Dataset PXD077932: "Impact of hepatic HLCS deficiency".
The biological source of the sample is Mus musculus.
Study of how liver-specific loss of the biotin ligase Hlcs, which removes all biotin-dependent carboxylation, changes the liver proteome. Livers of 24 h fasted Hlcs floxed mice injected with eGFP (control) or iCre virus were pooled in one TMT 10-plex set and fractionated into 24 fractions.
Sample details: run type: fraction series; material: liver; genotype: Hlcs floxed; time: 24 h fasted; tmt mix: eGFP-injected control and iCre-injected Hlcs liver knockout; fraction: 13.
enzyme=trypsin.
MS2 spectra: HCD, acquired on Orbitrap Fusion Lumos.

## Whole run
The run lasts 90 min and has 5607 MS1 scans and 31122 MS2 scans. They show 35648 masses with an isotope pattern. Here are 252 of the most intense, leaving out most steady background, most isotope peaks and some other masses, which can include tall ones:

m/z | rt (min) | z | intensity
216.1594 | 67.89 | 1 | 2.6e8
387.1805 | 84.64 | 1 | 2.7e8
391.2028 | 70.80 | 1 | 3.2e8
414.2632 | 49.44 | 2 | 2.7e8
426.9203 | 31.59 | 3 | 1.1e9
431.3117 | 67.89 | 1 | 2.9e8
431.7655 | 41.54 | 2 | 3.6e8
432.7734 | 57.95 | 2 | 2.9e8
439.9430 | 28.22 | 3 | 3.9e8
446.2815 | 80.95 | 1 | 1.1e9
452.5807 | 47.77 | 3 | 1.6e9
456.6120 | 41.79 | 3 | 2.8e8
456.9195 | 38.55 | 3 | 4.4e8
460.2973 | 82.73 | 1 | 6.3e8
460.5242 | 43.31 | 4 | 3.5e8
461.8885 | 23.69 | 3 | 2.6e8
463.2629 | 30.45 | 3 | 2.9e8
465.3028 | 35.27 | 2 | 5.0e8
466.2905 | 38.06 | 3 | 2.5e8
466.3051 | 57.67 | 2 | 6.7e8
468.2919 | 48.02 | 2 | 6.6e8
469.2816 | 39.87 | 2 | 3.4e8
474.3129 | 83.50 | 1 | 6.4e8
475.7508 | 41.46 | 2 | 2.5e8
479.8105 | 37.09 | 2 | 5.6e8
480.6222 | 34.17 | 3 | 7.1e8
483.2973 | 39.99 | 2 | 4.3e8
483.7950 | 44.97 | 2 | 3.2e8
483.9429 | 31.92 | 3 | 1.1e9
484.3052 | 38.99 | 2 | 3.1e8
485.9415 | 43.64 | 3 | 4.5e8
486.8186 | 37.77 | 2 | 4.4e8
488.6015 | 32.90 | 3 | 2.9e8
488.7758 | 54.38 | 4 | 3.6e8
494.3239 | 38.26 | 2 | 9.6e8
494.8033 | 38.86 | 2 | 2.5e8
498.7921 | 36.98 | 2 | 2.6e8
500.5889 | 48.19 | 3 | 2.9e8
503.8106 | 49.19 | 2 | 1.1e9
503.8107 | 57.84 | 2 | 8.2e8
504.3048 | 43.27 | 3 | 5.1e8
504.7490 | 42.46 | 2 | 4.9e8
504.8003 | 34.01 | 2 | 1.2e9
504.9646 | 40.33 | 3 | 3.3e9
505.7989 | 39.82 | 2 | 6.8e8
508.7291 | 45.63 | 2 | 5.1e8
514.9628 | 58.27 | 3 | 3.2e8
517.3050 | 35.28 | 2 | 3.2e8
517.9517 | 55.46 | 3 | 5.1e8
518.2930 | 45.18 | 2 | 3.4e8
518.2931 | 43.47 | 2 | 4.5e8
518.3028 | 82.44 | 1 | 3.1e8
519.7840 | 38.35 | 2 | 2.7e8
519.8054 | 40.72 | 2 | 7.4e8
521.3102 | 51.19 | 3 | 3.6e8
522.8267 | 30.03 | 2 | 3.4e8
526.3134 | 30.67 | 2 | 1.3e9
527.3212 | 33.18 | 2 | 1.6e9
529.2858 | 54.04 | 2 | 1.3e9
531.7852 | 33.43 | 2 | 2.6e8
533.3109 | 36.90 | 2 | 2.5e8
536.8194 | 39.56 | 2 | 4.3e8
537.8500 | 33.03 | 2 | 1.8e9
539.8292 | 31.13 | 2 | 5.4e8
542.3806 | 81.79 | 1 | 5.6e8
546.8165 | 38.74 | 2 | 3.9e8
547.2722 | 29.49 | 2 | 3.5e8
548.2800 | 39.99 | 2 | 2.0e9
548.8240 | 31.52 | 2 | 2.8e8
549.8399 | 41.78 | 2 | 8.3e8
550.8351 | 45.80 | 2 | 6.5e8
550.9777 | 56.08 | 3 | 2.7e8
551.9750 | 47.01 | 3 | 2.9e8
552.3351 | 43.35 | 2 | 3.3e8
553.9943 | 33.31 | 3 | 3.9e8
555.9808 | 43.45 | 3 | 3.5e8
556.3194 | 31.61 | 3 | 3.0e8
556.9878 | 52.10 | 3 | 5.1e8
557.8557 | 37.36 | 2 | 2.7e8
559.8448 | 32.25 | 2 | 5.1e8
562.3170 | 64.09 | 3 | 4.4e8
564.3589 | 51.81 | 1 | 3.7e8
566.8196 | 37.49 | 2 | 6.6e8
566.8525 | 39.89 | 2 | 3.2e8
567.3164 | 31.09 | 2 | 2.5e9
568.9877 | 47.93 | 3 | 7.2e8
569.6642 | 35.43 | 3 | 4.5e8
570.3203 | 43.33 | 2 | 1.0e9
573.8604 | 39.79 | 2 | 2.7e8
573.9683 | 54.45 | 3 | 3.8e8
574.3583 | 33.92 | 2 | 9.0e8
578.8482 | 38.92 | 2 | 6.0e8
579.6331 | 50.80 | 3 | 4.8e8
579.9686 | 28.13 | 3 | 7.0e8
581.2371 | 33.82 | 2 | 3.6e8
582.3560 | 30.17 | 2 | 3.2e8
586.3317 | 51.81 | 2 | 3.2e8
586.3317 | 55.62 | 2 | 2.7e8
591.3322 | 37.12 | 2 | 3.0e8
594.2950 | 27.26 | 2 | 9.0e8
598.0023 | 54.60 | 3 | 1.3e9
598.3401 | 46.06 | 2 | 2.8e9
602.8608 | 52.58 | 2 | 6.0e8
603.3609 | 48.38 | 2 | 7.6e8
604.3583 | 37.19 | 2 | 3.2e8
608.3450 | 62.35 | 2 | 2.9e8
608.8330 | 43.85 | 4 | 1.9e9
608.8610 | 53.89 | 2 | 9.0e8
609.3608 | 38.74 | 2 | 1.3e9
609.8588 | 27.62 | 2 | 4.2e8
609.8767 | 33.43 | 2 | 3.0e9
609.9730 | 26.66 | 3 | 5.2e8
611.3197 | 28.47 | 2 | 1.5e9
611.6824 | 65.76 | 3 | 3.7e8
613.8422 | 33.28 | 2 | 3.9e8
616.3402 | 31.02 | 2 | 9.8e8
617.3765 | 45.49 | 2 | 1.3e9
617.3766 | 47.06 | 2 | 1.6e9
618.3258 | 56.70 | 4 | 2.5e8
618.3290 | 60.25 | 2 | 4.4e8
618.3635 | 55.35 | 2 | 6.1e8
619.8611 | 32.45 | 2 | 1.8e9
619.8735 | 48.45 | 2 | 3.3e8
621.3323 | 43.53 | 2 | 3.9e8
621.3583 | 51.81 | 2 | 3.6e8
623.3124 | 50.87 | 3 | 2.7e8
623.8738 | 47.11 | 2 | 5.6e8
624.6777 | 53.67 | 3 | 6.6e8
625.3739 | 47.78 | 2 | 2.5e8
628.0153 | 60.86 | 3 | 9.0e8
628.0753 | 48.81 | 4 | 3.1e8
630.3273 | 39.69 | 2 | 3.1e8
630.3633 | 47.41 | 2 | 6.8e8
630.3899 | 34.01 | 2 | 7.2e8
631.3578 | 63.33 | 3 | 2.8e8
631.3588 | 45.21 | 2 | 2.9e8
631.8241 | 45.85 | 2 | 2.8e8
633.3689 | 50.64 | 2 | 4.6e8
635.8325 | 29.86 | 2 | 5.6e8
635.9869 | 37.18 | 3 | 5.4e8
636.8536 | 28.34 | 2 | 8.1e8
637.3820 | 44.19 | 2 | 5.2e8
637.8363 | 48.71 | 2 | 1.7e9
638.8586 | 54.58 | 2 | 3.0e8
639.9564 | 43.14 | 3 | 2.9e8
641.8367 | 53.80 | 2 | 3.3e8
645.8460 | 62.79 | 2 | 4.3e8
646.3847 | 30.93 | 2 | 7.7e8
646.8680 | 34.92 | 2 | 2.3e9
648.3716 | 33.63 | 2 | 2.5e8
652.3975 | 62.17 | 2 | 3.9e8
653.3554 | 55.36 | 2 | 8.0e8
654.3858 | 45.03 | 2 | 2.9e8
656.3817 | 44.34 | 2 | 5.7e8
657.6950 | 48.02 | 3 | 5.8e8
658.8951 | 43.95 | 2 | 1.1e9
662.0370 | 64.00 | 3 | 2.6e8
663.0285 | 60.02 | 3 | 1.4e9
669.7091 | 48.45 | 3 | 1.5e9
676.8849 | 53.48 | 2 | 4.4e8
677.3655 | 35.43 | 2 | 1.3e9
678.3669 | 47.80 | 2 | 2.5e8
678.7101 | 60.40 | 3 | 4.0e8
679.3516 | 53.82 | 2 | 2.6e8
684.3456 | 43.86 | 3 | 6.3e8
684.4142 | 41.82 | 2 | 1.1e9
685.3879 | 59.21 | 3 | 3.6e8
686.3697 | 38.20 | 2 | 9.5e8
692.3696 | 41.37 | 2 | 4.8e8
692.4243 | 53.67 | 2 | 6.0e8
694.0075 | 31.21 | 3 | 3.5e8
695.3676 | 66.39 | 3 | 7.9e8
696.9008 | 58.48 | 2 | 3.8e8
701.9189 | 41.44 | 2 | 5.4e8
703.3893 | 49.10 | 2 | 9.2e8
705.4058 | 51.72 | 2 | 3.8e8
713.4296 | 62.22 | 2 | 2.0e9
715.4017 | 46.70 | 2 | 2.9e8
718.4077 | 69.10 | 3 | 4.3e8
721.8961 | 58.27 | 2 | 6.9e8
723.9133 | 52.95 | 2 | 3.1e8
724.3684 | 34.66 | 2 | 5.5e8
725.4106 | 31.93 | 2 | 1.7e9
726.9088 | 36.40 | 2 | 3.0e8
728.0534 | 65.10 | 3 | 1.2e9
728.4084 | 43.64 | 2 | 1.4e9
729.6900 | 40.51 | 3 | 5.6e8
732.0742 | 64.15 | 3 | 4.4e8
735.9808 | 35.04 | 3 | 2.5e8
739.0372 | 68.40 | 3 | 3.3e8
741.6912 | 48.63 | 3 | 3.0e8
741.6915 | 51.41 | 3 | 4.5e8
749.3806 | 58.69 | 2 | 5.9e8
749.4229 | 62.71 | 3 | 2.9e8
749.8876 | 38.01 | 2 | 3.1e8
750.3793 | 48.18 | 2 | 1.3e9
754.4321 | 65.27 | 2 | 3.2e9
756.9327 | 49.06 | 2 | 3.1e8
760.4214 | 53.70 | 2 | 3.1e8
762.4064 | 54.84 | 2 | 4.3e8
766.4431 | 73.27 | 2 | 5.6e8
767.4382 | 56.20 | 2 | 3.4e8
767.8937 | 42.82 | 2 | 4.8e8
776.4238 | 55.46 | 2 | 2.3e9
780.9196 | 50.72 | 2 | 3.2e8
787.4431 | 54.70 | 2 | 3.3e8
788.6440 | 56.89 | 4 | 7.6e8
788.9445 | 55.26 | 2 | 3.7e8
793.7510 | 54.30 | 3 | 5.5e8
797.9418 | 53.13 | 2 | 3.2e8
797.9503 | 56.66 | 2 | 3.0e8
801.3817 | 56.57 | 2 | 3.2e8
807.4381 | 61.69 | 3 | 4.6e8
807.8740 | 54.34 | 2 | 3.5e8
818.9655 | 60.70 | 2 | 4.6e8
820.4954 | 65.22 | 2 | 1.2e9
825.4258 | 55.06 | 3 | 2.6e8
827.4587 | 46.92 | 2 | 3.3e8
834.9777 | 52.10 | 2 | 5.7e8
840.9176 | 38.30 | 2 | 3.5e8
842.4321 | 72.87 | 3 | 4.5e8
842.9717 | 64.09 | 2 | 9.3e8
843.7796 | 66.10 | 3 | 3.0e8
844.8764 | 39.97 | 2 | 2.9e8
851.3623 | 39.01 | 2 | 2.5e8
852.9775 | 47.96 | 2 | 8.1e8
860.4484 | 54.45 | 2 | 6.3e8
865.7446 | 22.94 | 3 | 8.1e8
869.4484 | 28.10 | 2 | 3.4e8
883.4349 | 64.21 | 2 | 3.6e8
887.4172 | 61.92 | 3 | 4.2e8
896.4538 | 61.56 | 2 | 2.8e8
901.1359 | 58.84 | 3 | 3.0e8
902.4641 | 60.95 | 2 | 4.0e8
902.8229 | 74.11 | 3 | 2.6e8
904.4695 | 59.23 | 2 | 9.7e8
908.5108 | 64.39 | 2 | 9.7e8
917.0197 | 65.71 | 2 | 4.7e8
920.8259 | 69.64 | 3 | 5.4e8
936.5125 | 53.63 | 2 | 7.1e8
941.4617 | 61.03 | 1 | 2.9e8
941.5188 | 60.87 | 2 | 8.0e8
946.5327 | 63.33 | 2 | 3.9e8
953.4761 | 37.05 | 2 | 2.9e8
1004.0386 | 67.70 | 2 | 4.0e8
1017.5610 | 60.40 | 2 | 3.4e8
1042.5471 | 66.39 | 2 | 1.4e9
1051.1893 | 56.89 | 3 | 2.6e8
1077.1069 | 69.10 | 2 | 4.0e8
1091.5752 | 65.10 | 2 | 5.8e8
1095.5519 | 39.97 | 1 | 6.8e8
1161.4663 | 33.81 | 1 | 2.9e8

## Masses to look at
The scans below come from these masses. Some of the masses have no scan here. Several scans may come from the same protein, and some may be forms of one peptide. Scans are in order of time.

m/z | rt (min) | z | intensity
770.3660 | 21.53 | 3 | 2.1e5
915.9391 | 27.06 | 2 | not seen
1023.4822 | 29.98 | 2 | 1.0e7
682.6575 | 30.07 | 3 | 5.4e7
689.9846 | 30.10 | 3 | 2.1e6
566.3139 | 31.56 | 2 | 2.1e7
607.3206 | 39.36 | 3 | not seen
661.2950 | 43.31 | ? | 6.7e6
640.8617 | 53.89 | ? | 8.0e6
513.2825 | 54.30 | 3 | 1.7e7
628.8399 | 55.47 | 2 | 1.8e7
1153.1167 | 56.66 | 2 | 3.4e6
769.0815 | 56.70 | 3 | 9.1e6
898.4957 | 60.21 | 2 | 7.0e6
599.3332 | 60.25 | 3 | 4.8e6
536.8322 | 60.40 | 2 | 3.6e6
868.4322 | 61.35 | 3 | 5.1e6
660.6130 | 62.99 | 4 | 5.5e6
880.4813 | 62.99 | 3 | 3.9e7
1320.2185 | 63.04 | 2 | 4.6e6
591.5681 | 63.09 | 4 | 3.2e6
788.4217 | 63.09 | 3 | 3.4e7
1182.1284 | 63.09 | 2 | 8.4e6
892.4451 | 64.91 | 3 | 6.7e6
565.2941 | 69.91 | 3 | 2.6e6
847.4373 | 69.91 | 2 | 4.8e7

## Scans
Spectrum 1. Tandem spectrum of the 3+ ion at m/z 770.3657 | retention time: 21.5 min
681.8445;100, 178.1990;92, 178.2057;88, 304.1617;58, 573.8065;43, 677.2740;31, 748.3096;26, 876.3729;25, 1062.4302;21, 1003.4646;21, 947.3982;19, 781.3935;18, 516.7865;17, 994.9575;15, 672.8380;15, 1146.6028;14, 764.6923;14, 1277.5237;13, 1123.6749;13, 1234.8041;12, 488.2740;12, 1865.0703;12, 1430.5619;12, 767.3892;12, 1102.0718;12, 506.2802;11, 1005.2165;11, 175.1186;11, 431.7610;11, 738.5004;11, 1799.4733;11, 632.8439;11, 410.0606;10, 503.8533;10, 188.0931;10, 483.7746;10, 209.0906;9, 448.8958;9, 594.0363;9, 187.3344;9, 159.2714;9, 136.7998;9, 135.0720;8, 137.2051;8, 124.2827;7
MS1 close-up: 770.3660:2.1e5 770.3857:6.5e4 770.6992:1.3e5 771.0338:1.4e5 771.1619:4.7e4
Peptide: [+229.1629]-RQLSSSSGNTDAQAEEDER (confidence 0.99)
Peak assignments:
y1	175.1186
y2	304.1617
b7^2+	488.2740
b8^2+	516.7865
b9^2+	573.8065
b11-H2O^2+	672.8380
y5	677.2740
b11^2+	681.8445
y6	748.3096
precursor-NH3^3+	764.6923
b13^2+	781.3935
y7	876.3729
y8	947.3982
b17-NH3^2+	994.9575
b17^2+	1003.4646
y9	1062.4302
b9	1146.6028
y11	1277.5237

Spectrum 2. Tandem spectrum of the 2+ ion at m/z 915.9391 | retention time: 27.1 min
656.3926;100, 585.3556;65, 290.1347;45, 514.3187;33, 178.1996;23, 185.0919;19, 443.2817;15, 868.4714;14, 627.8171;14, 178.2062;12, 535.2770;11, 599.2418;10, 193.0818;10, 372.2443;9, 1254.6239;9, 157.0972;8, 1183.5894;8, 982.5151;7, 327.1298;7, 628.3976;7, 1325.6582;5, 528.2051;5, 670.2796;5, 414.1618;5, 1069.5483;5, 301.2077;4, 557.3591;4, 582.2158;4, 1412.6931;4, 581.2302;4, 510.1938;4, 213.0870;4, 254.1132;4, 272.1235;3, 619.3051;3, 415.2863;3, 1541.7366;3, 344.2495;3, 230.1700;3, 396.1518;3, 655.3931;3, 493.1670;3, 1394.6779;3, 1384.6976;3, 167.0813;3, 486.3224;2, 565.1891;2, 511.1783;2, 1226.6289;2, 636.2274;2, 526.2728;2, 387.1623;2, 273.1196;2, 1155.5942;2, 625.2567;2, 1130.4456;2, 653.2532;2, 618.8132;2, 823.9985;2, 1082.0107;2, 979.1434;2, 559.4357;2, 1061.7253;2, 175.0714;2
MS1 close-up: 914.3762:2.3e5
Peptide: [+229.1629]-AAAAAAPDNSNAASEPSS (confidence 0.99)
Peak assignments:
PS-CO internal	157.0972
PS-H2O internal	167.0813
y2-H2O	175.0714
PS internal	185.0919
y2	193.0818
PD internal	213.0870
tag ion	230.1700
y3-H2O	272.1235
SNA internal	273.1196
y3	290.1347
b1	301.2077
PDN internal	327.1298
a2	344.2495
b2	372.2443
NSNA internal	387.1623
PDNS internal	414.1618
a3	415.2863
b3	443.2817
a4	486.3224
b4	514.3187
PDNSN internal	528.2051
a5	557.3591
b5	585.3556
PDNSNA internal	599.2418
a6	628.3976
b6	656.3926
b8	868.4714
b9	982.5151
b10	1069.5483
a11	1155.5942
b11	1183.5894
a12	1226.6289
b12	1254.6239
b13	1325.6582
a14	1384.6976
b14-H2O	1394.6779
b14	1412.6931
b15	1541.7366

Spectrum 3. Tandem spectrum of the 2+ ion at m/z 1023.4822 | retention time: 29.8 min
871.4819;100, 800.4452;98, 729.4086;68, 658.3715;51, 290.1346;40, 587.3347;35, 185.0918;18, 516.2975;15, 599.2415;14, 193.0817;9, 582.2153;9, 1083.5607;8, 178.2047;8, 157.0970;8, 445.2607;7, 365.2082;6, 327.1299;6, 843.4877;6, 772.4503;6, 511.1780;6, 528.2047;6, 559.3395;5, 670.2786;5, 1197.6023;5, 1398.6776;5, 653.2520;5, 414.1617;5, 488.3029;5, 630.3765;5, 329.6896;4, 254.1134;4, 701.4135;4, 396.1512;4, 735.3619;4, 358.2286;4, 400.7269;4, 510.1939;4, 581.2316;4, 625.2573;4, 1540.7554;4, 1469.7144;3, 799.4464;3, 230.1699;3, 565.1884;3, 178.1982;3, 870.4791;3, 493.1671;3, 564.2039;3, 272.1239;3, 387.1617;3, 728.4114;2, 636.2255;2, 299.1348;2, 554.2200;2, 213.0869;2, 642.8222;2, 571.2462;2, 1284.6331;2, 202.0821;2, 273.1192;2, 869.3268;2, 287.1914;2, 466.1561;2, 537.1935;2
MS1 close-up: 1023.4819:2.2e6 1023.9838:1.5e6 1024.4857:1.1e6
Relative to scan 2, the neutral mass is about 215.09 Da heavier. Shared peaks include scan 2's y2 and y3. Shifted by that mass: scan 2's b1 to 516.2975 (b4 here), b2 to 587.3347 (b5 here), b3 to 658.3715 (b6 here), b4 to 729.4086 (b7 here), b5 to 800.4452 (b8 here).
Peptide: [+229.1629]-GASAAAAAAPDNSNAASEPSS (confidence 0.99)
Peak assignments:
PS-CO internal	157.0970
PS internal	185.0918
y2	193.0817
NS internal	202.0821
PD internal	213.0869
tag ion	230.1699
y3-H2O	272.1239
SNA internal	273.1192
b1	287.1914
y3	290.1346
PDN internal	327.1299
b2	358.2286
NSNA internal	387.1617
PDNS internal	414.1617
b3	445.2607
a4	488.3029
b4	516.2975
PDNSN internal	528.2047
a5	559.3395
b5	587.3347
PDNSNA internal	599.2415
a6	630.3765
b6	658.3715
a7	701.4135
b7	729.4086
a8	772.4503
b8	800.4452
a9	843.4877
b9	871.4819
b11	1083.5607
b12	1197.6023
b13	1284.6331
b14	1398.6776
b15	1469.7144
b16	1540.7554

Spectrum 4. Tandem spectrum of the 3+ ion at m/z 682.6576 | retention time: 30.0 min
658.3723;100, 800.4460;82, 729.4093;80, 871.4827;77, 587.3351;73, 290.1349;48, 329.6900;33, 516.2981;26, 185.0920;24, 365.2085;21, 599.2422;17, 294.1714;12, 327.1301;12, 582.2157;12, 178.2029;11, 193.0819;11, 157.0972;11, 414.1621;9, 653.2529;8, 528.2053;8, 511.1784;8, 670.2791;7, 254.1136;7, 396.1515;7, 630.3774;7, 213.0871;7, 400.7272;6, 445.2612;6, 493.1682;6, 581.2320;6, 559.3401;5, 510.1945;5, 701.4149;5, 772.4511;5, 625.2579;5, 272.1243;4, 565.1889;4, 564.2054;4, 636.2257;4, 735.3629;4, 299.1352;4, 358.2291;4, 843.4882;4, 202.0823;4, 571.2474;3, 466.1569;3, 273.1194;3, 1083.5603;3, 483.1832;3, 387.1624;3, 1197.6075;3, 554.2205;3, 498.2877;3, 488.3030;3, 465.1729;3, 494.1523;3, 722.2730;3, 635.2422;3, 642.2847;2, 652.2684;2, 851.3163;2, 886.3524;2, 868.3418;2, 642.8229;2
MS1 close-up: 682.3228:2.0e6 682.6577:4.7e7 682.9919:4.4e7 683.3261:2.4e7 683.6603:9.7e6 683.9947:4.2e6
Same neutral mass as scan 3, in a different charge state and at about the same time. Shared peaks include scan 3's b6, b7, b8, b9, b11, b12, y2 and y3.
Peptide: [+229.1629]-GASAAAAAAPDNSNAASEPSS (confidence 0.99)
Peak assignments:
PS-CO internal	157.0972
PS internal	185.0920
y2	193.0819
NS internal	202.0823
PD internal	213.0871
y3-H2O	272.1243
SNA internal	273.1194
y3	290.1349
PDN internal	327.1301
b2	358.2291
NSNA internal	387.1624
PDNS internal	414.1621
b3	445.2612
a4	488.3030
b4-H2O	498.2877
b4	516.2981
PDNSN internal	528.2053
a5	559.3401
b5	587.3351
PDNSNA internal	599.2422
a6	630.3774
b6	658.3723
a7	701.4149
b7	729.4093
a8	772.4511
b8	800.4460
a9	843.4882
b9	871.4827
b11	1083.5603
b12	1197.6075

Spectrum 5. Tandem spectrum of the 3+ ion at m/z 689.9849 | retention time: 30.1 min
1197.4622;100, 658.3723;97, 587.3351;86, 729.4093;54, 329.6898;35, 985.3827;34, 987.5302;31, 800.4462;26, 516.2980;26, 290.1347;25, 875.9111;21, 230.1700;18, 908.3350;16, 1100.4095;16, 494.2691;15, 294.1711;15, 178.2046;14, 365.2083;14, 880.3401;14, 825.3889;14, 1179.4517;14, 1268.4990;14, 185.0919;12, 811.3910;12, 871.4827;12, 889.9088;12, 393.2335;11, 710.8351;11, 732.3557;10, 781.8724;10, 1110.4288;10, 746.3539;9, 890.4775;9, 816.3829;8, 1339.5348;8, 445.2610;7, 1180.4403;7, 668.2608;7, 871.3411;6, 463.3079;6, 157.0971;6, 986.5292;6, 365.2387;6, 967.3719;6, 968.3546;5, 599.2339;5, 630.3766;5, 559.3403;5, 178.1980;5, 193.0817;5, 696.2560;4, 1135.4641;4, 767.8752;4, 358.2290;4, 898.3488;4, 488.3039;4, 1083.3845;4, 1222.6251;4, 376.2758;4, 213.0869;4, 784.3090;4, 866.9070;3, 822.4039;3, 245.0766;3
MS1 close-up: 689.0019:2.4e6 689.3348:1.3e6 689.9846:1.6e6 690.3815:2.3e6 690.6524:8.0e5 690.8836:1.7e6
Against scan 4, this peptide measures about 21.98 Da heavier. Shared peaks include scan 4's b4, b5, b6, b7, b8, b9, y2 and y3.
Peptide: [+229.1629]-GASAAAAAAPDNSNAASEPSS + a sodium ion in place of a proton (+21.982 Da) (site open) (confidence 0.90)
Peak assignments:
PS-CO internal	157.0971
PS internal	185.0919
y2	193.0817
PD internal	213.0869
tag ion	230.1700
y3	290.1347
b2	358.2290
b3	445.2610
a4	488.3039
b4	516.2980
a5	559.3403
b5	587.3351
y6	599.2339
a6	630.3766
b6	658.3723
b7	729.4093
y8	784.3090
b8	800.4462
y9	871.3411
b9	871.4827
y10-H2O	967.3719
y10-NH3	968.3546
y10	985.3827
y11-NH3	1083.3845
y11	1100.4095
y12-H2O	1179.4517
y12-NH3	1180.4403
y12	1197.4622
y13	1268.4990
y14	1339.5348

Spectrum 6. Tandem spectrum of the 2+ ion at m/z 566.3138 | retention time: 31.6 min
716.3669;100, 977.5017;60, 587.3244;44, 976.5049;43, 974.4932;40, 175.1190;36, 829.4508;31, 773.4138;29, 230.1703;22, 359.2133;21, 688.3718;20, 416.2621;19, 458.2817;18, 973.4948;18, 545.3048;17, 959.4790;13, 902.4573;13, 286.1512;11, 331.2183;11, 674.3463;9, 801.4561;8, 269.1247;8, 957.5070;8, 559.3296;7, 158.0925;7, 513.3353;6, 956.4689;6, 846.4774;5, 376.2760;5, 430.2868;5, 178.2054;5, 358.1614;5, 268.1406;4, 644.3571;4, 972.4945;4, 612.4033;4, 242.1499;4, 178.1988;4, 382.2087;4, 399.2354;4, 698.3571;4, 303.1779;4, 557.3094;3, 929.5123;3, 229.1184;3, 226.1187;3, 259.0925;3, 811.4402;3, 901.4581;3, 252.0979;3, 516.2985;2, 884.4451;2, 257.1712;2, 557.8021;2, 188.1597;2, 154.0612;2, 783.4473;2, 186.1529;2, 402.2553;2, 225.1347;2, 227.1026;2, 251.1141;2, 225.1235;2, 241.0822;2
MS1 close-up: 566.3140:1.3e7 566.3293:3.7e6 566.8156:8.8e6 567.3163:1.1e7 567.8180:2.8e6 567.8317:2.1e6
Peptide: [+229.1629]-EVEELQR (confidence 0.99)
Peak assignments:
y1-NH3	158.0925
y1	175.1190
VE internal	229.1184
tag ion	230.1703
EE-H2O internal	241.0822
LQ internal	242.1499
EE internal	259.0925
y2-NH3	286.1512
y2	303.1779
a1	331.2183
VEE internal	358.1614
b1	359.2133
y3-NH3	399.2354
y3	416.2621
a2	430.2868
b2	458.2817
y4	545.3048
precursor-H2O^2+	557.3094
precursor-NH3^2+	557.8021
a3	559.3296
b3	587.3244
y5	674.3463
a4	688.3718
b4-H2O	698.3571
b4	716.3669
y6	773.4138
a5	801.4561
b5-H2O	811.4402
b5	829.4508
a6	929.5123
b6	957.5070

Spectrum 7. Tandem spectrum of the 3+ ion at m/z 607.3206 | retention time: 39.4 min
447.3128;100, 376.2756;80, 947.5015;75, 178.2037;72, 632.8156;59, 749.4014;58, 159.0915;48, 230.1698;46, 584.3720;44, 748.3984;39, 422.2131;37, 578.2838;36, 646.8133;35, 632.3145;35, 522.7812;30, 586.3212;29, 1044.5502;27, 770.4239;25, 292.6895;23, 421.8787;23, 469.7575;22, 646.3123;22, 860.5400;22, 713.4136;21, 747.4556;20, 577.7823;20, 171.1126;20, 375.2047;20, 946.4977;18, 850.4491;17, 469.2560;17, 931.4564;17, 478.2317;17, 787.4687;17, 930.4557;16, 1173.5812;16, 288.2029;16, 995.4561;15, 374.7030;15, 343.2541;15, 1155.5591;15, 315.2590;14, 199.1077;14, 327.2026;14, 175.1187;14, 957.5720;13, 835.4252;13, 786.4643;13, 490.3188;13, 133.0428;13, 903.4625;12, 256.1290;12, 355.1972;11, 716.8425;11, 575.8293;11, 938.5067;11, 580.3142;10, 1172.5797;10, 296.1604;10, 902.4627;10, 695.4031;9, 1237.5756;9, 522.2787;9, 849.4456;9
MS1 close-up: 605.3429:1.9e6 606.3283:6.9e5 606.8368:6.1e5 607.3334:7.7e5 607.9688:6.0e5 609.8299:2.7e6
Peptide: [+229.1629]-LM[+15.9949]TQDC[+57.0215]LEHAK[+229.1629] (confidence 0.99)
Peak assignments:
imm. C(cam)	133.0428
tag ion	230.1698
y3^2+	292.6895
a1	315.2590
b1	343.2541
y1	376.2756
y2	447.3128
y3	584.3720
y4-H2O	695.4031
y4	713.4136
b5-CH4SO	770.4239
b6-CH4SO	930.4557
b6-CH4SO iso1	931.4564
b8-CH4SO	1172.5797

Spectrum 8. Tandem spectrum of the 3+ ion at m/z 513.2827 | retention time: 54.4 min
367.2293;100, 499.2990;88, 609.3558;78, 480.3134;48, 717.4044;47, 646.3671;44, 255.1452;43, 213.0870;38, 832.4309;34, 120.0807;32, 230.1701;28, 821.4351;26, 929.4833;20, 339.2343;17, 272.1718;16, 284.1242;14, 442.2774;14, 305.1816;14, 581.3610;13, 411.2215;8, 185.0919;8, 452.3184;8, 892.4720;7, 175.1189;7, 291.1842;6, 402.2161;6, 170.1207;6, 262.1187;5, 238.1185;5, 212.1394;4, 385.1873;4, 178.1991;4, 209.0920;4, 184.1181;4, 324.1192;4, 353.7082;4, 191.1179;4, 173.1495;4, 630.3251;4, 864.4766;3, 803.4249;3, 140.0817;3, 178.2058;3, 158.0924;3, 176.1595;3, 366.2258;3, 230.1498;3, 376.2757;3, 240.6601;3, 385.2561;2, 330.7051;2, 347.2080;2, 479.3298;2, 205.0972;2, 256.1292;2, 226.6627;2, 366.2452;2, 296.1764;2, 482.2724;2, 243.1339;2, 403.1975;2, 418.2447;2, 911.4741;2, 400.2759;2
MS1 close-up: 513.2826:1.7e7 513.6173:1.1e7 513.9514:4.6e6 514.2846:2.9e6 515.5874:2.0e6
Peptide: [+229.1629]-HLEPDAFGGLPR (confidence 0.99)
Peak assignments:
imm. F	120.0807
y1-NH3	158.0924
y1	175.1189
b1^2+	184.1181
PD-CO internal	185.0919
FG internal	205.0972
PD internal	213.0870
tag ion	230.1701
b2^2+	240.6601
LE internal	243.1339
y2-NH3	255.1452
FGG internal	262.1187
y2	272.1718
PDA internal	284.1242
b3-H2O^2+	296.1764
b3^2+	305.1816
a1	339.2343
b4^2+	353.7082
b1	367.2293
y3	385.2561
b5-H2O^2+	402.2161
b5^2+	411.2215
y4	442.2774
a2	452.3184
b2	480.3134
y5-NH3	482.2724
y5	499.2990
a3	581.3610
b3	609.3558
y6	646.3671
y7	717.4044
b5-H2O	803.4249
b5	821.4351
y8	832.4309
a6	864.4766
b6	892.4720
y9-H2O	911.4741
y9	929.4833

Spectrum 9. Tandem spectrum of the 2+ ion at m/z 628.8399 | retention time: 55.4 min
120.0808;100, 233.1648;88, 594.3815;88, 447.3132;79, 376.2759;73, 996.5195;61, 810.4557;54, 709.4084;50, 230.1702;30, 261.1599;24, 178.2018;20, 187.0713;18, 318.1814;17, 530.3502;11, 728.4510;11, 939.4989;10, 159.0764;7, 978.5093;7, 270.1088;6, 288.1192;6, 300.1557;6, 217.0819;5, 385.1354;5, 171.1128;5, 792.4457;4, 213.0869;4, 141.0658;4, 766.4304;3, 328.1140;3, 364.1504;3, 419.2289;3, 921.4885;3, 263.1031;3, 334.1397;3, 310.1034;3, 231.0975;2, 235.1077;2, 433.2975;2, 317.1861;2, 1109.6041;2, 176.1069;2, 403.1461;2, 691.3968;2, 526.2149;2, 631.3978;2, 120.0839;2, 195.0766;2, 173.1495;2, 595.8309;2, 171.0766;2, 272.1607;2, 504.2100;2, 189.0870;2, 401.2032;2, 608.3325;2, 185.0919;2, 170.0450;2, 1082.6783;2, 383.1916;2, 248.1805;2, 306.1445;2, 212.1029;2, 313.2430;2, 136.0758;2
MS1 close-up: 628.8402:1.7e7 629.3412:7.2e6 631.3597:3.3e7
Peptide: FLGETDFAK[+229.1629] (confidence 0.99)
Peak assignments:
imm. F	120.0808
GE-CO internal	159.0764
LG internal	171.1128
GE internal	187.0713
TD-CO internal	189.0870
ET-H2O internal	213.0869
TD internal	217.0819
tag ion	230.1702
ET internal	231.0975
a2	233.1648
DF-CO internal	235.1077
b2	261.1599
DF internal	263.1031
GET-H2O internal	270.1088
GET internal	288.1192
LGE internal	300.1557
b3	318.1814
DFA internal	334.1397
TDF internal	364.1504
y1	376.2759
LGET internal	401.2032
GETD internal	403.1461
y2	447.3132
y3	594.3815
y4-H2O	691.3968
y4	709.4084
y5-H2O	792.4457
y5	810.4557
y6-H2O	921.4885
y6	939.4989
y7-H2O	978.5093
y7	996.5195
y8	1109.6041

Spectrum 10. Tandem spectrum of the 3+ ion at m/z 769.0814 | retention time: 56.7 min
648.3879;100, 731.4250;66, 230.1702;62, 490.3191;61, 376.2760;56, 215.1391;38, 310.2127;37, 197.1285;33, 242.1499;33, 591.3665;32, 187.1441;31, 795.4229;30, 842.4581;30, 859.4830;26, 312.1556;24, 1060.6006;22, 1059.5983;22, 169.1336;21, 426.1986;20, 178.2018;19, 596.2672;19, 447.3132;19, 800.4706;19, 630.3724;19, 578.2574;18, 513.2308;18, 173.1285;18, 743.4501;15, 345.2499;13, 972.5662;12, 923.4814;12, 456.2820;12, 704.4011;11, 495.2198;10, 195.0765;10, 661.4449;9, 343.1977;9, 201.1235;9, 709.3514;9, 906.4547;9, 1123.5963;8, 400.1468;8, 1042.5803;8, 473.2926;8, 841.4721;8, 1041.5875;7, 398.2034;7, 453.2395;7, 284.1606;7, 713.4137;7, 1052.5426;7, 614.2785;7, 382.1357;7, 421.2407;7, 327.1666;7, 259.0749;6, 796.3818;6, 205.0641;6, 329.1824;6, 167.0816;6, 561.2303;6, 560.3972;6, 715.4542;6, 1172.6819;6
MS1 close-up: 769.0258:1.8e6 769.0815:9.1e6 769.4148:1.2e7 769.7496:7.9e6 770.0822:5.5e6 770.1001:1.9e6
Peptide: LTLQPVDNSTISLQM[+15.9949]GTNK[+229.1629] (confidence 0.99)
Peak assignments:
IS-CO internal	173.1285
a2	187.1441
b2-H2O	197.1285
IS internal	201.1235
M[+15.9949]G internal	205.0641
b2	215.1391
tag ion	230.1702
LQ internal	242.1499
b3-H2O	310.2127
PVD internal	312.1556
SLQ internal	329.1824
TLQ internal	343.1977
y1	376.2760
PVDN internal	426.1986
y6-H2O^2+	453.2395
b4	456.2820
y2-NH3	473.2926
y2	490.3191
PVDNS internal	513.2308
y3	591.3665
PVDNST internal	614.2785
y4-H2O	630.3724
y4	648.3879
y5-CH4SO	731.4250
y5	795.4229
y6-CH4SO	859.4830
y6-NH3	906.4547
y6	923.4814
y7-CH4SO	972.5662
y8-CH4SO	1059.5983
y8-CH4SO iso1	1060.6006
y8	1123.5963
y9-CH4SO	1172.6819

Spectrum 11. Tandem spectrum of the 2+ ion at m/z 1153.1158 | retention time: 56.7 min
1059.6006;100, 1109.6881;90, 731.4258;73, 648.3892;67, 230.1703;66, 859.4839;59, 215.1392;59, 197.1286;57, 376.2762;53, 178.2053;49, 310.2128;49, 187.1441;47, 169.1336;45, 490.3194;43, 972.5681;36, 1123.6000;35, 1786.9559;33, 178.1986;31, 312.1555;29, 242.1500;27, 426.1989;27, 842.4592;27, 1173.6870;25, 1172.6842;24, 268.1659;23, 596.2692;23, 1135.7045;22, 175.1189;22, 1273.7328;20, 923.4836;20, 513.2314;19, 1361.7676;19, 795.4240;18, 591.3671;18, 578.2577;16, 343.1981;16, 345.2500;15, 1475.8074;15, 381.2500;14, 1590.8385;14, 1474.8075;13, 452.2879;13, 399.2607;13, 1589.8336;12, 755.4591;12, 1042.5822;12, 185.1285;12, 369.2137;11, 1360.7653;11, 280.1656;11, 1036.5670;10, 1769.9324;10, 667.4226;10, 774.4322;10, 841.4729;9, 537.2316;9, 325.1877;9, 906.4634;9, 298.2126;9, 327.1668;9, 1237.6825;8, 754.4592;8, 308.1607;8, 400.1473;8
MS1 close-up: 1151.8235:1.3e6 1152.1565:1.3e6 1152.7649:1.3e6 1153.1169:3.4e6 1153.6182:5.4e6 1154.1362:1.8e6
The same neutral mass as scan 10, in a different charge state and at about the same time. Shared peaks include scan 10's b2, y1, y2, y3, y4, y5, y6 and y8.
Peptide: LTLQPVDNSTISLQM[+15.9949]GTNK[+229.1629] (confidence 0.99)
Peak assignments:
a2	187.1441
b2-H2O	197.1286
b2	215.1392
tag ion	230.1703
b3-H2O	310.2128
PVD internal	312.1555
QPV internal	325.1877
TLQ internal	343.1981
y1	376.2762
PVDN internal	426.1989
y2	490.3194
PVDNS internal	513.2314
y3	591.3671
y4	648.3892
y5-CH4SO	731.4258
y5	795.4240
y6-CH4SO	859.4839
y6-NH3	906.4634
y6	923.4836
y7-CH4SO	972.5681
y7	1036.5670
y8-CH4SO	1059.6006
y8	1123.6000
y9-CH4SO	1172.6842
y9-CH4SO iso1	1173.6870
y10-CH4SO	1273.7328
y11-CH4SO	1360.7653
y12-CH4SO	1474.8075
y12-CH4SO iso1	1475.8074
y13-CH4SO	1589.8336
y13-CH4SO iso1	1590.8385

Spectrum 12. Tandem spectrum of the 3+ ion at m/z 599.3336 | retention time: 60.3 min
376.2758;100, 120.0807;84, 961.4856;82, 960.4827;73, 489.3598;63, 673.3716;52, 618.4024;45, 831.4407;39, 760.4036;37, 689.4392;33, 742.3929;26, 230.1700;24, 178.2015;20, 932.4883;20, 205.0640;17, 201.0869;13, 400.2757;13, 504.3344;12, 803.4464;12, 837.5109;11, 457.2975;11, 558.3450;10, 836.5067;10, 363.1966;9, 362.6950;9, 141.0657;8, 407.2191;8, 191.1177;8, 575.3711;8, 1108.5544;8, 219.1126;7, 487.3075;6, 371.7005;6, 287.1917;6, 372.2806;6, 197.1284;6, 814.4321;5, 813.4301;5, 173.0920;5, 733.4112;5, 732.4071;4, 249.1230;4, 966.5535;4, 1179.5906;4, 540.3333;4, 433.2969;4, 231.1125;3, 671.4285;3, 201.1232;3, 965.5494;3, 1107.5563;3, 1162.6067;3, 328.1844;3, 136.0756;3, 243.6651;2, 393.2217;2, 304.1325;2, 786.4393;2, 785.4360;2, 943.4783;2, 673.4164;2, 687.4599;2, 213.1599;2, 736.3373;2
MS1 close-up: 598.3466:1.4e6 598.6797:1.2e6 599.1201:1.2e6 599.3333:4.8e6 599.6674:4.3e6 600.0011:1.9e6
Peptide: [+229.1629]-GIGTDSAEFAELK[+229.1629] (confidence 0.99)
Peak assignments:
imm. F	120.0807
AE-CO internal	173.0920
FA-CO internal	191.1177
AE internal	201.0869
FA internal	219.1126
tag ion	230.1700
b1	287.1917
a2	372.2806
y1	376.2758
b2	400.2757
b3	457.2975
y2	489.3598
b4-H2O	540.3333
b4	558.3450
y3	618.4024
y4-H2O	671.4285
b5	673.3716
y4	689.4392
a6	732.4071
b6-H2O	742.3929
b6	760.4036
a7	803.4464
b7-H2O	813.4301
b7-H2O iso1	814.4321
b7	831.4407
y5	836.5067
a8	932.4883
b8	960.4827
b8 iso1	961.4856
y6	965.5494
b9	1107.5563

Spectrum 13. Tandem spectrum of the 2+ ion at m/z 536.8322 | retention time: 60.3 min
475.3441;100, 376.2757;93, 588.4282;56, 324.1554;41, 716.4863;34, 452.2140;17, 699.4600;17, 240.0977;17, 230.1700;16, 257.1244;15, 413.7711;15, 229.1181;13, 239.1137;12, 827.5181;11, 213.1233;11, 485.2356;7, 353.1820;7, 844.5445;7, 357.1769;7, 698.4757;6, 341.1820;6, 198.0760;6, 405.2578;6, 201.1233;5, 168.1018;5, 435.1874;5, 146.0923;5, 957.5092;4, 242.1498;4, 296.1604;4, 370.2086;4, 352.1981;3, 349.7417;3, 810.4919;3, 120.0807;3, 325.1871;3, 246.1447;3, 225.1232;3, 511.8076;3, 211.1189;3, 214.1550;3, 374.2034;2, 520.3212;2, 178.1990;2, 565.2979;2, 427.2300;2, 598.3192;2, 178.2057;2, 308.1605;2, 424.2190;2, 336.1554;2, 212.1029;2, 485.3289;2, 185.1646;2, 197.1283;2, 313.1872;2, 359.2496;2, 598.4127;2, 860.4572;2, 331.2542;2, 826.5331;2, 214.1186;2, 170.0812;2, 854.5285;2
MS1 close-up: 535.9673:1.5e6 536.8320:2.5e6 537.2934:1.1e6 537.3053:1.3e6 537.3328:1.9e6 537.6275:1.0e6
Peptide: NLEQLVK[+229.1629] (confidence 0.45); NLEQIVK[+229.1629] (confidence 0.45); something unlisted (confidence 0.10)
The sequence fits with Ile and with Leu.
Peak assignments (top candidate):
QL-CO internal	214.1550
tag ion	230.1700
QL internal	242.1498
b3	357.1769
y1-NH3	359.2496
y1	376.2757
y2	475.3441
b4	485.2356
y3	588.4282
b5	598.3192
y4-H2O	698.4757
y4-NH3	699.4600
y4	716.4863
y5-H2O	827.5181

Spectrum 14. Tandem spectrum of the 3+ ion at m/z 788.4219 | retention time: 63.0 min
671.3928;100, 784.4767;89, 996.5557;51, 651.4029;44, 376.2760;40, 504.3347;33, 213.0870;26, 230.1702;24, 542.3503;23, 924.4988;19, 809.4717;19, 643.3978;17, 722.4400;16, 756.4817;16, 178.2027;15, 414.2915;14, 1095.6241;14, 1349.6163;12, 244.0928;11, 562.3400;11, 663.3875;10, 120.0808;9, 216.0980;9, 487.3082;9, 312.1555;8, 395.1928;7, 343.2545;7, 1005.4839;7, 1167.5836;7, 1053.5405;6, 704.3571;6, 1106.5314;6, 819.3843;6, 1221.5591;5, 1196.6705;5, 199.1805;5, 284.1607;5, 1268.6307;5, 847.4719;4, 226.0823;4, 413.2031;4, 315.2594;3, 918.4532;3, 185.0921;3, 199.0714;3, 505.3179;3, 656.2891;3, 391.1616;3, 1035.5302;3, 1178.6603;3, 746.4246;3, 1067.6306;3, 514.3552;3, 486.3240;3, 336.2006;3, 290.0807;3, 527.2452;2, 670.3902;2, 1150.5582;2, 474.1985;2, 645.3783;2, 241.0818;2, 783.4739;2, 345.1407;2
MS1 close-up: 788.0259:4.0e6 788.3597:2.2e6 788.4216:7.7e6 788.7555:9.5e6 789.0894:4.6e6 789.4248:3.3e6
Peptide: [+229.1629]-LAQELPDVTNEDSAFQK[+229.1629] (confidence 0.99)
Peak assignments:
imm. F	120.0808
PD-CO internal	185.0921
PD internal	213.0870
TN internal	216.0980
NE-H2O internal	226.0823
tag ion	230.1702
NE internal	244.0928
PDV internal	312.1555
a1	315.2594
b1	343.2545
TNE internal	345.1407
y1	376.2760
PDVT internal	413.2031
b2	414.2915
y2-H2O	486.3240
y2-NH3	487.3082
y2	504.3347
a3	514.3552
PDVTN internal	527.2452
b3	542.3503
a4	643.3978
y3	651.4029
PDVTNE internal	656.2891
b4	671.3928
y4	722.4400
a5	756.4817
b5	784.4767
y5	809.4717
y6	924.4988
b7	996.5557
y7-H2O	1035.5302
y7	1053.5405
a8	1067.6306
b8	1095.6241
y8-NH3	1150.5582
y8	1167.5836
b9-H2O	1178.6603
b9	1196.6705
y9	1268.6307

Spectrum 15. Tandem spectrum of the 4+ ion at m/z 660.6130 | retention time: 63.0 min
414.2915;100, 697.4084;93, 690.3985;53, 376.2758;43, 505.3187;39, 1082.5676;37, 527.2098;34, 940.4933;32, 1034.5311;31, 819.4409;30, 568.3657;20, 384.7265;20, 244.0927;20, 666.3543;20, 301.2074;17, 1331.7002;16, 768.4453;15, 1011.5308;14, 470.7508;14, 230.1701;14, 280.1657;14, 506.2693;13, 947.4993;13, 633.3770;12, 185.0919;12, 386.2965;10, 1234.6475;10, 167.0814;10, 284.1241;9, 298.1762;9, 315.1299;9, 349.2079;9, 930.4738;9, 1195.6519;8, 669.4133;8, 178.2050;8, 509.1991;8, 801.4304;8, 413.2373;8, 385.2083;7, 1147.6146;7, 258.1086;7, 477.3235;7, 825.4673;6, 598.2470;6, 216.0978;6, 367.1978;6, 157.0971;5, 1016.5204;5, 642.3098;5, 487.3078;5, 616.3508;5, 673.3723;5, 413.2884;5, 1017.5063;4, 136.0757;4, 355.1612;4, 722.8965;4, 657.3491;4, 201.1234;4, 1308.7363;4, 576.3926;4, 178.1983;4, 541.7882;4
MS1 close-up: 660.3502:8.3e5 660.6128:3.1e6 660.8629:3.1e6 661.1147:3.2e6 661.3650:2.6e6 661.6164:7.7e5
Peptide: [+229.1629]-AIPGEAGDAAILPSLSQEGQEK[+229.1629] (confidence 0.99)
Peak assignments:
PS-CO internal	157.0971
PS-H2O internal	167.0814
PS internal	185.0919
SL internal	201.1234
SQ internal	216.0978
tag ion	230.1701
AGD internal	244.0927
QE internal	258.1086
LPS-H2O internal	280.1657
PGE internal	284.1241
LPS internal	298.1762
b1	301.2074
QEG internal	315.1299
PGEA internal	355.1612
y1	376.2758
PSLS internal	385.2083
a2	386.2965
b2	414.2915
y2-H2O	487.3078
y2	505.3187
PGEAGD internal	527.2098
b4	568.3657
y3-NH3	616.3508
y3	633.3770
PSLSQE internal	642.3098
y10-H2O^2+	657.3491
y10^2+	666.3543
a5	669.4133
y4-NH3	673.3723
y4	690.3985
b5	697.4084
y11^2+	722.8965
b6	768.4453
y5-H2O	801.4304
y5	819.4409
b7	825.4673
y6-NH3	930.4738
b8	940.4933
y6	947.4993
b9	1011.5308
y7-H2O	1016.5204
y7-NH3	1017.5063
y7	1034.5311
b10	1082.5676
y8	1147.6146
b11	1195.6519
y9	1234.6475
b12	1308.7363
y10	1331.7002

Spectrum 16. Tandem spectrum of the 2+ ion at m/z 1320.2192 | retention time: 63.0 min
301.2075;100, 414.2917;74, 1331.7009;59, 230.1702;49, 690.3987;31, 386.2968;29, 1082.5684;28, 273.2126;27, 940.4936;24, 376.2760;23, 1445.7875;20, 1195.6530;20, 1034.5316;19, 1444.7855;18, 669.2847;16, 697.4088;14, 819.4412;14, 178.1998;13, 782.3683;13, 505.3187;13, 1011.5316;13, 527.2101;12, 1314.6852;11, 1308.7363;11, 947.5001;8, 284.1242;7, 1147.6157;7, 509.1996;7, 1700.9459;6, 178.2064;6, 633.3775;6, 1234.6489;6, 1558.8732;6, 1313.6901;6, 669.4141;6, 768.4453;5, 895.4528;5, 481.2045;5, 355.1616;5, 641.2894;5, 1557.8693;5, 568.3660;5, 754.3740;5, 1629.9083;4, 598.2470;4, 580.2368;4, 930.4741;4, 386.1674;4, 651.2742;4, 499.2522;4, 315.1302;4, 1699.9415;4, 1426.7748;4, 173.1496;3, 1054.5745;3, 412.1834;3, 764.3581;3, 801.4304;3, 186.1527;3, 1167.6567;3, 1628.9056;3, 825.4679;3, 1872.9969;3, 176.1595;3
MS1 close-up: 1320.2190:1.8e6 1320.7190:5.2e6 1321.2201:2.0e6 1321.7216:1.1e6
Same neutral mass as scan 15, at another charge and at about the same time. Recurring here: scan 15's y3, y4, y5, y6, y7, y8, y9 and y10.
Peptide: [+229.1629]-AIPGEAGDAAILPSLSQEGQEK[+229.1629] (confidence 0.99)
Peak assignments:
tag ion	230.1702
a1	273.2126
PGE internal	284.1242
b1	301.2075
QEG internal	315.1302
PGEA internal	355.1616
y1	376.2760
a2	386.2968
PGEAG internal	412.1834
b2	414.2917
y2	505.3187
PGEAGD internal	527.2101
b4	568.3660
y3	633.3775
a5	669.4141
y4	690.3987
b5	697.4088
b6	768.4453
y5-H2O	801.4304
y5	819.4412
b7	825.4679
y6-NH3	930.4741
b8	940.4936
y6	947.5001
b9	1011.5316
y7	1034.5316
a10	1054.5745
b10	1082.5684
y8	1147.6157
a11	1167.6567
b11	1195.6530
y9	1234.6489
b12	1308.7363
y10-H2O	1313.6901
y10-NH3	1314.6852
y10	1331.7009
y11-H2O	1426.7748
y11	1444.7855
y11 iso1	1445.7875
y12	1557.8693
y12 iso1	1558.8732
y13	1628.9056
y13 iso1	1629.9083
y14	1699.9415
y14 iso1	1700.9459

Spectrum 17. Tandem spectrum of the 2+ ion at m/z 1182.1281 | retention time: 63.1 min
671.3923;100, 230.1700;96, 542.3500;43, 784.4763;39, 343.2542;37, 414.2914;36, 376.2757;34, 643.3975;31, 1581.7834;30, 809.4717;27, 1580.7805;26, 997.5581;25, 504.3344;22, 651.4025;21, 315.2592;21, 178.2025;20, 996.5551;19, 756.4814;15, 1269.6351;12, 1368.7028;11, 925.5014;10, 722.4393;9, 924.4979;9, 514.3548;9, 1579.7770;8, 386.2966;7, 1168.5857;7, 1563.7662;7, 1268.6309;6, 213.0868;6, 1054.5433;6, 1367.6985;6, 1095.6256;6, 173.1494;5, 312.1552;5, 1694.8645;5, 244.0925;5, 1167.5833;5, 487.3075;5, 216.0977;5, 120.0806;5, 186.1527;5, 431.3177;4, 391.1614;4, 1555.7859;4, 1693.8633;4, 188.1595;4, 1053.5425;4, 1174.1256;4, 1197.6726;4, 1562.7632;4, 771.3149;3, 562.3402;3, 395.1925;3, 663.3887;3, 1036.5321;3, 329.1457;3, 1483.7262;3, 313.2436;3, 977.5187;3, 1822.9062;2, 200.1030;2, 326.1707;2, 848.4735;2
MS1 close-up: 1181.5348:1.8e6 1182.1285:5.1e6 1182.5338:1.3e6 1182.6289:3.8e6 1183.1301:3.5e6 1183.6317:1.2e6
Same neutral mass as scan 14, in a different charge state and at about the same time. Shared peaks include that scan's y2, y3, y4, y5, y6, y7, y8 and y9.
Peptide: [+229.1629]-LAQELPDVTNEDSAFQK[+229.1629] (confidence 0.99)
Peak assignments:
imm. F	120.0806
AQ internal	200.1030
PD internal	213.0868
TN internal	216.0977
tag ion	230.1700
NE internal	244.0925
PDV internal	312.1552
a1	315.2592
LPD internal	326.1707
AQE internal	329.1457
b1	343.2542
y1	376.2757
a2	386.2966
b2	414.2914
y2-NH3	487.3075
y2	504.3344
a3	514.3548
b3	542.3500
a4	643.3975
y3	651.4025
b4	671.3923
y4	722.4393
a5	756.4814
b5	784.4763
y5	809.4717
y6	924.4979
y6 iso1	925.5014
b7	996.5551
y7	1053.5425
b8	1095.6256
y8	1167.5833
y9	1268.6309
y10	1367.6985
y12-NH3	1562.7632
y12	1579.7770

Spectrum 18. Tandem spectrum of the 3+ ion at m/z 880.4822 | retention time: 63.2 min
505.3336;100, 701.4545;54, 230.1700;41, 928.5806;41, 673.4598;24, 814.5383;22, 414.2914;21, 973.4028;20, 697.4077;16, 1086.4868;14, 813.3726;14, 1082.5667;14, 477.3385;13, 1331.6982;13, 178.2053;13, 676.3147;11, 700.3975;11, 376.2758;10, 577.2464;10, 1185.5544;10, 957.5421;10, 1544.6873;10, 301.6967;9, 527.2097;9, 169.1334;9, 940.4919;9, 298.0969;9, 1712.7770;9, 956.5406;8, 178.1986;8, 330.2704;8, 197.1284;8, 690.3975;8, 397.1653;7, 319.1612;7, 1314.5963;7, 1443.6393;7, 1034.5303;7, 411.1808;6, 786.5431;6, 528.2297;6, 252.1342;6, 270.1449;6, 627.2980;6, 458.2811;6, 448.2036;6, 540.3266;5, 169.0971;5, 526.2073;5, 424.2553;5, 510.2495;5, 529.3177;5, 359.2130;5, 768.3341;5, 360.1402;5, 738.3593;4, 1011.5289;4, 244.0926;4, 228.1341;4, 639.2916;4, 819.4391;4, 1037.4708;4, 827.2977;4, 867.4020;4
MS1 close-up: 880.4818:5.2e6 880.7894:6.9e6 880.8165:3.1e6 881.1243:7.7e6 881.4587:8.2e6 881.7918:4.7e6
The same neutral mass as scan 16, at another charge and at about the same time. Shared peaks include that scan's b8, b9, b10, y1, y4, y5, y7 and y10.
Peptide: [+229.1629]-AIPGEAGDAAILPSLSQEGQEK[+229.1629] (confidence 0.90)
Peak assignments:
tag ion	230.1700
y1	376.2758
b2	414.2914
y4	690.3975
b5	697.4077
y5	819.4391
b8	940.4919
b9	1011.5289
y7	1034.5303
b10	1082.5667
y10	1331.6982

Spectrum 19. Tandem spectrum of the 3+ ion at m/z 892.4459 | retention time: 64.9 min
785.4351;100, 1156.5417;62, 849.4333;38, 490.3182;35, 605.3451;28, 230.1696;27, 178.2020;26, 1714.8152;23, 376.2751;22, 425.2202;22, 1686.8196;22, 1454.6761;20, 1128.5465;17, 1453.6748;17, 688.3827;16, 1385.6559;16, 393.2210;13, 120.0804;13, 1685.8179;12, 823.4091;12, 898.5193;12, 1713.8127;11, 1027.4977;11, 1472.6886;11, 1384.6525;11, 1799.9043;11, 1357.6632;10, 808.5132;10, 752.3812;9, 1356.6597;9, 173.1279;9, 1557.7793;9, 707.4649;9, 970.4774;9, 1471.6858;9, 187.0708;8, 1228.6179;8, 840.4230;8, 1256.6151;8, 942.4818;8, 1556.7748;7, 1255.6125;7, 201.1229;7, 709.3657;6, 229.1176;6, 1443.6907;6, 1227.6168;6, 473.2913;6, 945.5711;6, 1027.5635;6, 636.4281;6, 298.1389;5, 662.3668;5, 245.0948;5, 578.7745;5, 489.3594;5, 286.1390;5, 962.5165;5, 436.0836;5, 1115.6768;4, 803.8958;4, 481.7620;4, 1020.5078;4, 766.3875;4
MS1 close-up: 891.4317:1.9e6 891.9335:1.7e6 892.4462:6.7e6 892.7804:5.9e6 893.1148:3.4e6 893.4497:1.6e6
Peptide: IREYFGGFGEVESIELPM[+15.9949]DNK[+229.1629] (confidence 0.99)
Peak assignments:
imm. F	120.0804
SI-CO internal	173.1279
GE internal	187.0708
SI internal	201.1229
EV internal	229.1176
tag ion	230.1696
PM[+15.9949] internal	245.0948
GEV internal	286.1390
y1	376.2751
y5-CH4SO^2+	393.2210
y5^2+	425.2202
y2-NH3	473.2913
y6^2+	481.7620
y2	490.3182
b10^2+	578.7745
y3	605.3451
y4-CH4SO	688.3827
b5	709.3657
y4	752.3812
b6	766.3875
y5-CH4SO	785.4351
b7	823.4091
y5	849.4333
y6-CH4SO	898.5193
a8	942.4818
y6	962.5165
b8	970.4774
b9	1027.4977
y7-CH4SO	1027.5635
a10	1128.5465
b10	1156.5417
a11	1227.6168
a11 iso1	1228.6179
b11	1255.6125
b11 iso1	1256.6151
a12	1356.6597
a12 iso1	1357.6632
b12	1384.6525
b12 iso1	1385.6559
a13	1443.6907
b13-H2O	1453.6748
b13-H2O iso1	1454.6761
b13	1471.6858
b13 iso1	1472.6886
a15	1685.8179
a15 iso1	1686.8196
b15	1713.8127
b15 iso1	1714.8152

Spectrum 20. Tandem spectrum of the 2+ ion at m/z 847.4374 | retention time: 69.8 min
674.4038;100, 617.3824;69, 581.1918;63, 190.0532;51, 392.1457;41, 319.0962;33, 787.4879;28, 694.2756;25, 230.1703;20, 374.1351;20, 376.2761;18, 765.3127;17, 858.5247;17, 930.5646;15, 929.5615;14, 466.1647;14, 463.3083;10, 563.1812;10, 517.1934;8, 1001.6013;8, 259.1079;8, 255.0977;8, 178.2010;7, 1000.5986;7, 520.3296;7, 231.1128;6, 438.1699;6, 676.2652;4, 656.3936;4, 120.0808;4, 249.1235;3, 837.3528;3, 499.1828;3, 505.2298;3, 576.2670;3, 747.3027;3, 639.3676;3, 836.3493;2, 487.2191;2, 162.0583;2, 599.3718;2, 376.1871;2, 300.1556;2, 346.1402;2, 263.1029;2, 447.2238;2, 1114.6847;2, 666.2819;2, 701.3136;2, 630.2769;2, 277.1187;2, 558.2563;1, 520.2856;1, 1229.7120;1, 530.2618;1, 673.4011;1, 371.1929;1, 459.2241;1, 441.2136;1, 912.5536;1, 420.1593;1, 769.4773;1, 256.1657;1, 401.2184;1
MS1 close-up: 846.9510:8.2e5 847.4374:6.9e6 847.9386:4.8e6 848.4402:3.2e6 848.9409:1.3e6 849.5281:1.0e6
Peptide: [+42.0106]-M[+15.9949]EFDLAAALGPGSK[+229.1629] (confidence 0.99)
Peak assignments:
imm. F	120.0808
a1	162.0583
b1	190.0532
tag ion	230.1703
EF-CO internal	249.1235
b2-CH4SO	255.0977
LAA internal	256.1657
EF-H2O internal	259.1079
FD internal	263.1029
EF internal	277.1187
DLA internal	300.1556
b2	319.0962
DLAA internal	371.1929
EFD-H2O internal	374.1351
FDL internal	376.1871
y1	376.2761
EFD internal	392.1457
a3	438.1699
FDLA internal	447.2238
y2	463.3083
b3	466.1647
EFDL internal	505.2298
b4-CH4SO	517.1934
y3	520.3296
b4-H2O	563.1812
b4	581.1918
y4-H2O	599.3718
y4	617.3824
b5-CH4SO	630.2769
y5-H2O	656.3936
a5	666.2819
y5	674.4038
b5-H2O	676.2652
b5	694.2756
b6-CH4SO	701.3136
b6-H2O	747.3027
b6	765.3127
y6-H2O	769.4773
y6	787.4879
b7	836.3493
y7	858.5247
y8	929.5615
y8 iso1	930.5646
y9	1000.5986
y9 iso1	1001.6013

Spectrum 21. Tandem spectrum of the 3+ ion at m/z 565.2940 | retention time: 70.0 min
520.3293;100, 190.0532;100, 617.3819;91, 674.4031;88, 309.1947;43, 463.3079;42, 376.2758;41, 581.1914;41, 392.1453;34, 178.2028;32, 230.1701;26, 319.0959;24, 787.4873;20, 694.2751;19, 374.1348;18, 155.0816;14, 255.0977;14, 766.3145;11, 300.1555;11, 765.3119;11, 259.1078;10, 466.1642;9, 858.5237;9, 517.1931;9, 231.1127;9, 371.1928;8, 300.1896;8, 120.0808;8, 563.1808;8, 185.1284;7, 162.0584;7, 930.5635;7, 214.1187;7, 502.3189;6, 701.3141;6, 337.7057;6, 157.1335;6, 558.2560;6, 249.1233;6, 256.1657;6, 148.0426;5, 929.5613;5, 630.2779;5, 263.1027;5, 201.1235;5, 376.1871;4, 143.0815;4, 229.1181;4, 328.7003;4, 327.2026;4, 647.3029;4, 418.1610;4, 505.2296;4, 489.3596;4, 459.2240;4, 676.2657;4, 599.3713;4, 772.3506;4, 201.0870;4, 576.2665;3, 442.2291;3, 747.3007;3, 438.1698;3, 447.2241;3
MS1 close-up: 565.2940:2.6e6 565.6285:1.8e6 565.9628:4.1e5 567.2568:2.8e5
Same neutral mass as scan 20, at another charge and at about the same time. The peaks in common include scan 20's y1, y2, y3, y4, y5, y6, y7 and y8.
Peptide: [+42.0106]-M[+15.9949]EFDLAAALGPGSK[+229.1629] (confidence 0.99)
Peak assignments:
imm. F	120.0808
AA internal	143.0815
GP internal	155.0816
LA-CO internal	157.1335
a1	162.0584
LA internal	185.1284
b1	190.0532
DL-CO internal	201.1235
AAA internal	214.1187
DL internal	229.1181
tag ion	230.1701
b2-CH4SO	255.0977
LAA internal	256.1657
FD internal	263.1027
DLA internal	300.1555
y4-H2O^2+	300.1896
y4^2+	309.1947
b2	319.0959
LAAA internal	327.2026
y5-H2O^2+	328.7003
y5^2+	337.7057
DLAA internal	371.1928
EFD-H2O internal	374.1348
FDL internal	376.1871
y1	376.2758
EFD internal	392.1453
a3	438.1698
FDLA internal	447.2241
y2	463.3079
b3	466.1642
y3-H2O	502.3189
EFDL internal	505.2296
b4-CH4SO	517.1931
y3	520.3293
b4-H2O	563.1808
b4	581.1914
y4-H2O	599.3713
y4	617.3819
b5-CH4SO	630.2779
y5	674.4031
b5-H2O	676.2657
b5	694.2751
b6-CH4SO	701.3141
b6-H2O	747.3007
b6	765.3119
b7-CH4SO	772.3506
y6	787.4873
y7	858.5237
y8	929.5613

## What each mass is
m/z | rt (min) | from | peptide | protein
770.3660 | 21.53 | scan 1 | [+229.1629]-RQLSSSSGNTDAQAEEDER | Clip1
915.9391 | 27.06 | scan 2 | [+229.1629]-AAAAAAPDNSNAASEPSS | Sephs2
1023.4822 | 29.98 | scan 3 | [+229.1629]-GASAAAAAAPDNSNAASEPSS | Sephs2
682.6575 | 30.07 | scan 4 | [+229.1629]-GASAAAAAAPDNSNAASEPSS | Sephs2
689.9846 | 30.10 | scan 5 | [+229.1629]-GASAAAAAAPDNSNAASEPSS with a sodium ion in place of a proton (+21.982 Da) (unlocalised) | Sephs2
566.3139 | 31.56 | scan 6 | [+229.1629]-EVEELQR | Rmdn3
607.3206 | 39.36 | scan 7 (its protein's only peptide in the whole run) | [+229.1629]-LM[+15.9949]TQDC[+57.0215]LEHAK[+229.1629] | F7 (rests on one peptide)
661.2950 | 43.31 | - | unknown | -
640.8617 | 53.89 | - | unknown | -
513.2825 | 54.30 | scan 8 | [+229.1629]-HLEPDAFGGLPR | Cpn2
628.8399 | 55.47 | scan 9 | FLGETDFAK[+229.1629] | Clip1
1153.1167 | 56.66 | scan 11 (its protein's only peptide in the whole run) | LTLQPVDNSTISLQM[+15.9949]GTNK[+229.1629] | Cnn3 (rests on one peptide)
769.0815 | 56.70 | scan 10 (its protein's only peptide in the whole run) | LTLQPVDNSTISLQM[+15.9949]GTNK[+229.1629] | Cnn3 (rests on one peptide)
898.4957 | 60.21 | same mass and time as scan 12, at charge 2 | [+229.1629]-GIGTDSAEFAELK[+229.1629] | Clip1
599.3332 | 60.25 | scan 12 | [+229.1629]-GIGTDSAEFAELK[+229.1629] | Clip1
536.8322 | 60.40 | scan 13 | NLEQLVK[+229.1629] (I or L uncertain) | Cpn2 (or a close relative)
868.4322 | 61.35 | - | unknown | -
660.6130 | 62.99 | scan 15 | [+229.1629]-AIPGEAGDAAILPSLSQEGQEK[+229.1629] | Rmdn3
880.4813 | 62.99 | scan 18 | [+229.1629]-AIPGEAGDAAILPSLSQEGQEK[+229.1629] | Rmdn3
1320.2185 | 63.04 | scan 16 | [+229.1629]-AIPGEAGDAAILPSLSQEGQEK[+229.1629] | Rmdn3
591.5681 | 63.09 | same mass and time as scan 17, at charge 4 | [+229.1629]-LAQELPDVTNEDSAFQK[+229.1629] | Rmdn3
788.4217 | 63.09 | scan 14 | [+229.1629]-LAQELPDVTNEDSAFQK[+229.1629] | Rmdn3
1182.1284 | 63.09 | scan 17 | [+229.1629]-LAQELPDVTNEDSAFQK[+229.1629] | Rmdn3
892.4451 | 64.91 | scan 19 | IREYFGGFGEVESIELPM[+15.9949]DNK[+229.1629] | Hnrnpd
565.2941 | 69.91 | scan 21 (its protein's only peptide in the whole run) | [+42.0106]-M[+15.9949]EFDLAAALGPGSK[+229.1629] | RIKEN cDNA 2200002D01 gene (Q9D809) (rests on one peptide)
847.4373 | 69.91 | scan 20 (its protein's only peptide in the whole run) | [+42.0106]-M[+15.9949]EFDLAAALGPGSK[+229.1629] | RIKEN cDNA 2200002D01 gene (Q9D809) (rests on one peptide)

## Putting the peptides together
- Scans 1, 9 and 12: 3 peptides of CAP-Gly domain-containing linker protein 1 (Clip1, Q922J3). These scans cover residues 229-237, 601-613 and 1252-1270 of its 1391 residues.
- Scans 2, 3, 4 and 5: 2 peptides of Selenide, water dikinase 2 (Sephs2, P97364). These scans cover residues 432-452 of its 452 residues.
- Scans 6, 14, 15, 16, 17 and 18: 3 peptides of Regulator of microtubule dynamics protein 3 (Rmdn3, Q3UJU9). These scans cover residues 68-89, 107-113 and 444-460 of its 470 residues.
- Scans 8 and 13: 2 peptides of Carboxypeptidase N subunit 2 (Cpn2, Q9DBB9). These scans cover residues 87-98 and 335-341 of its 547 residues. 1 of the peptides could also come from a close relative.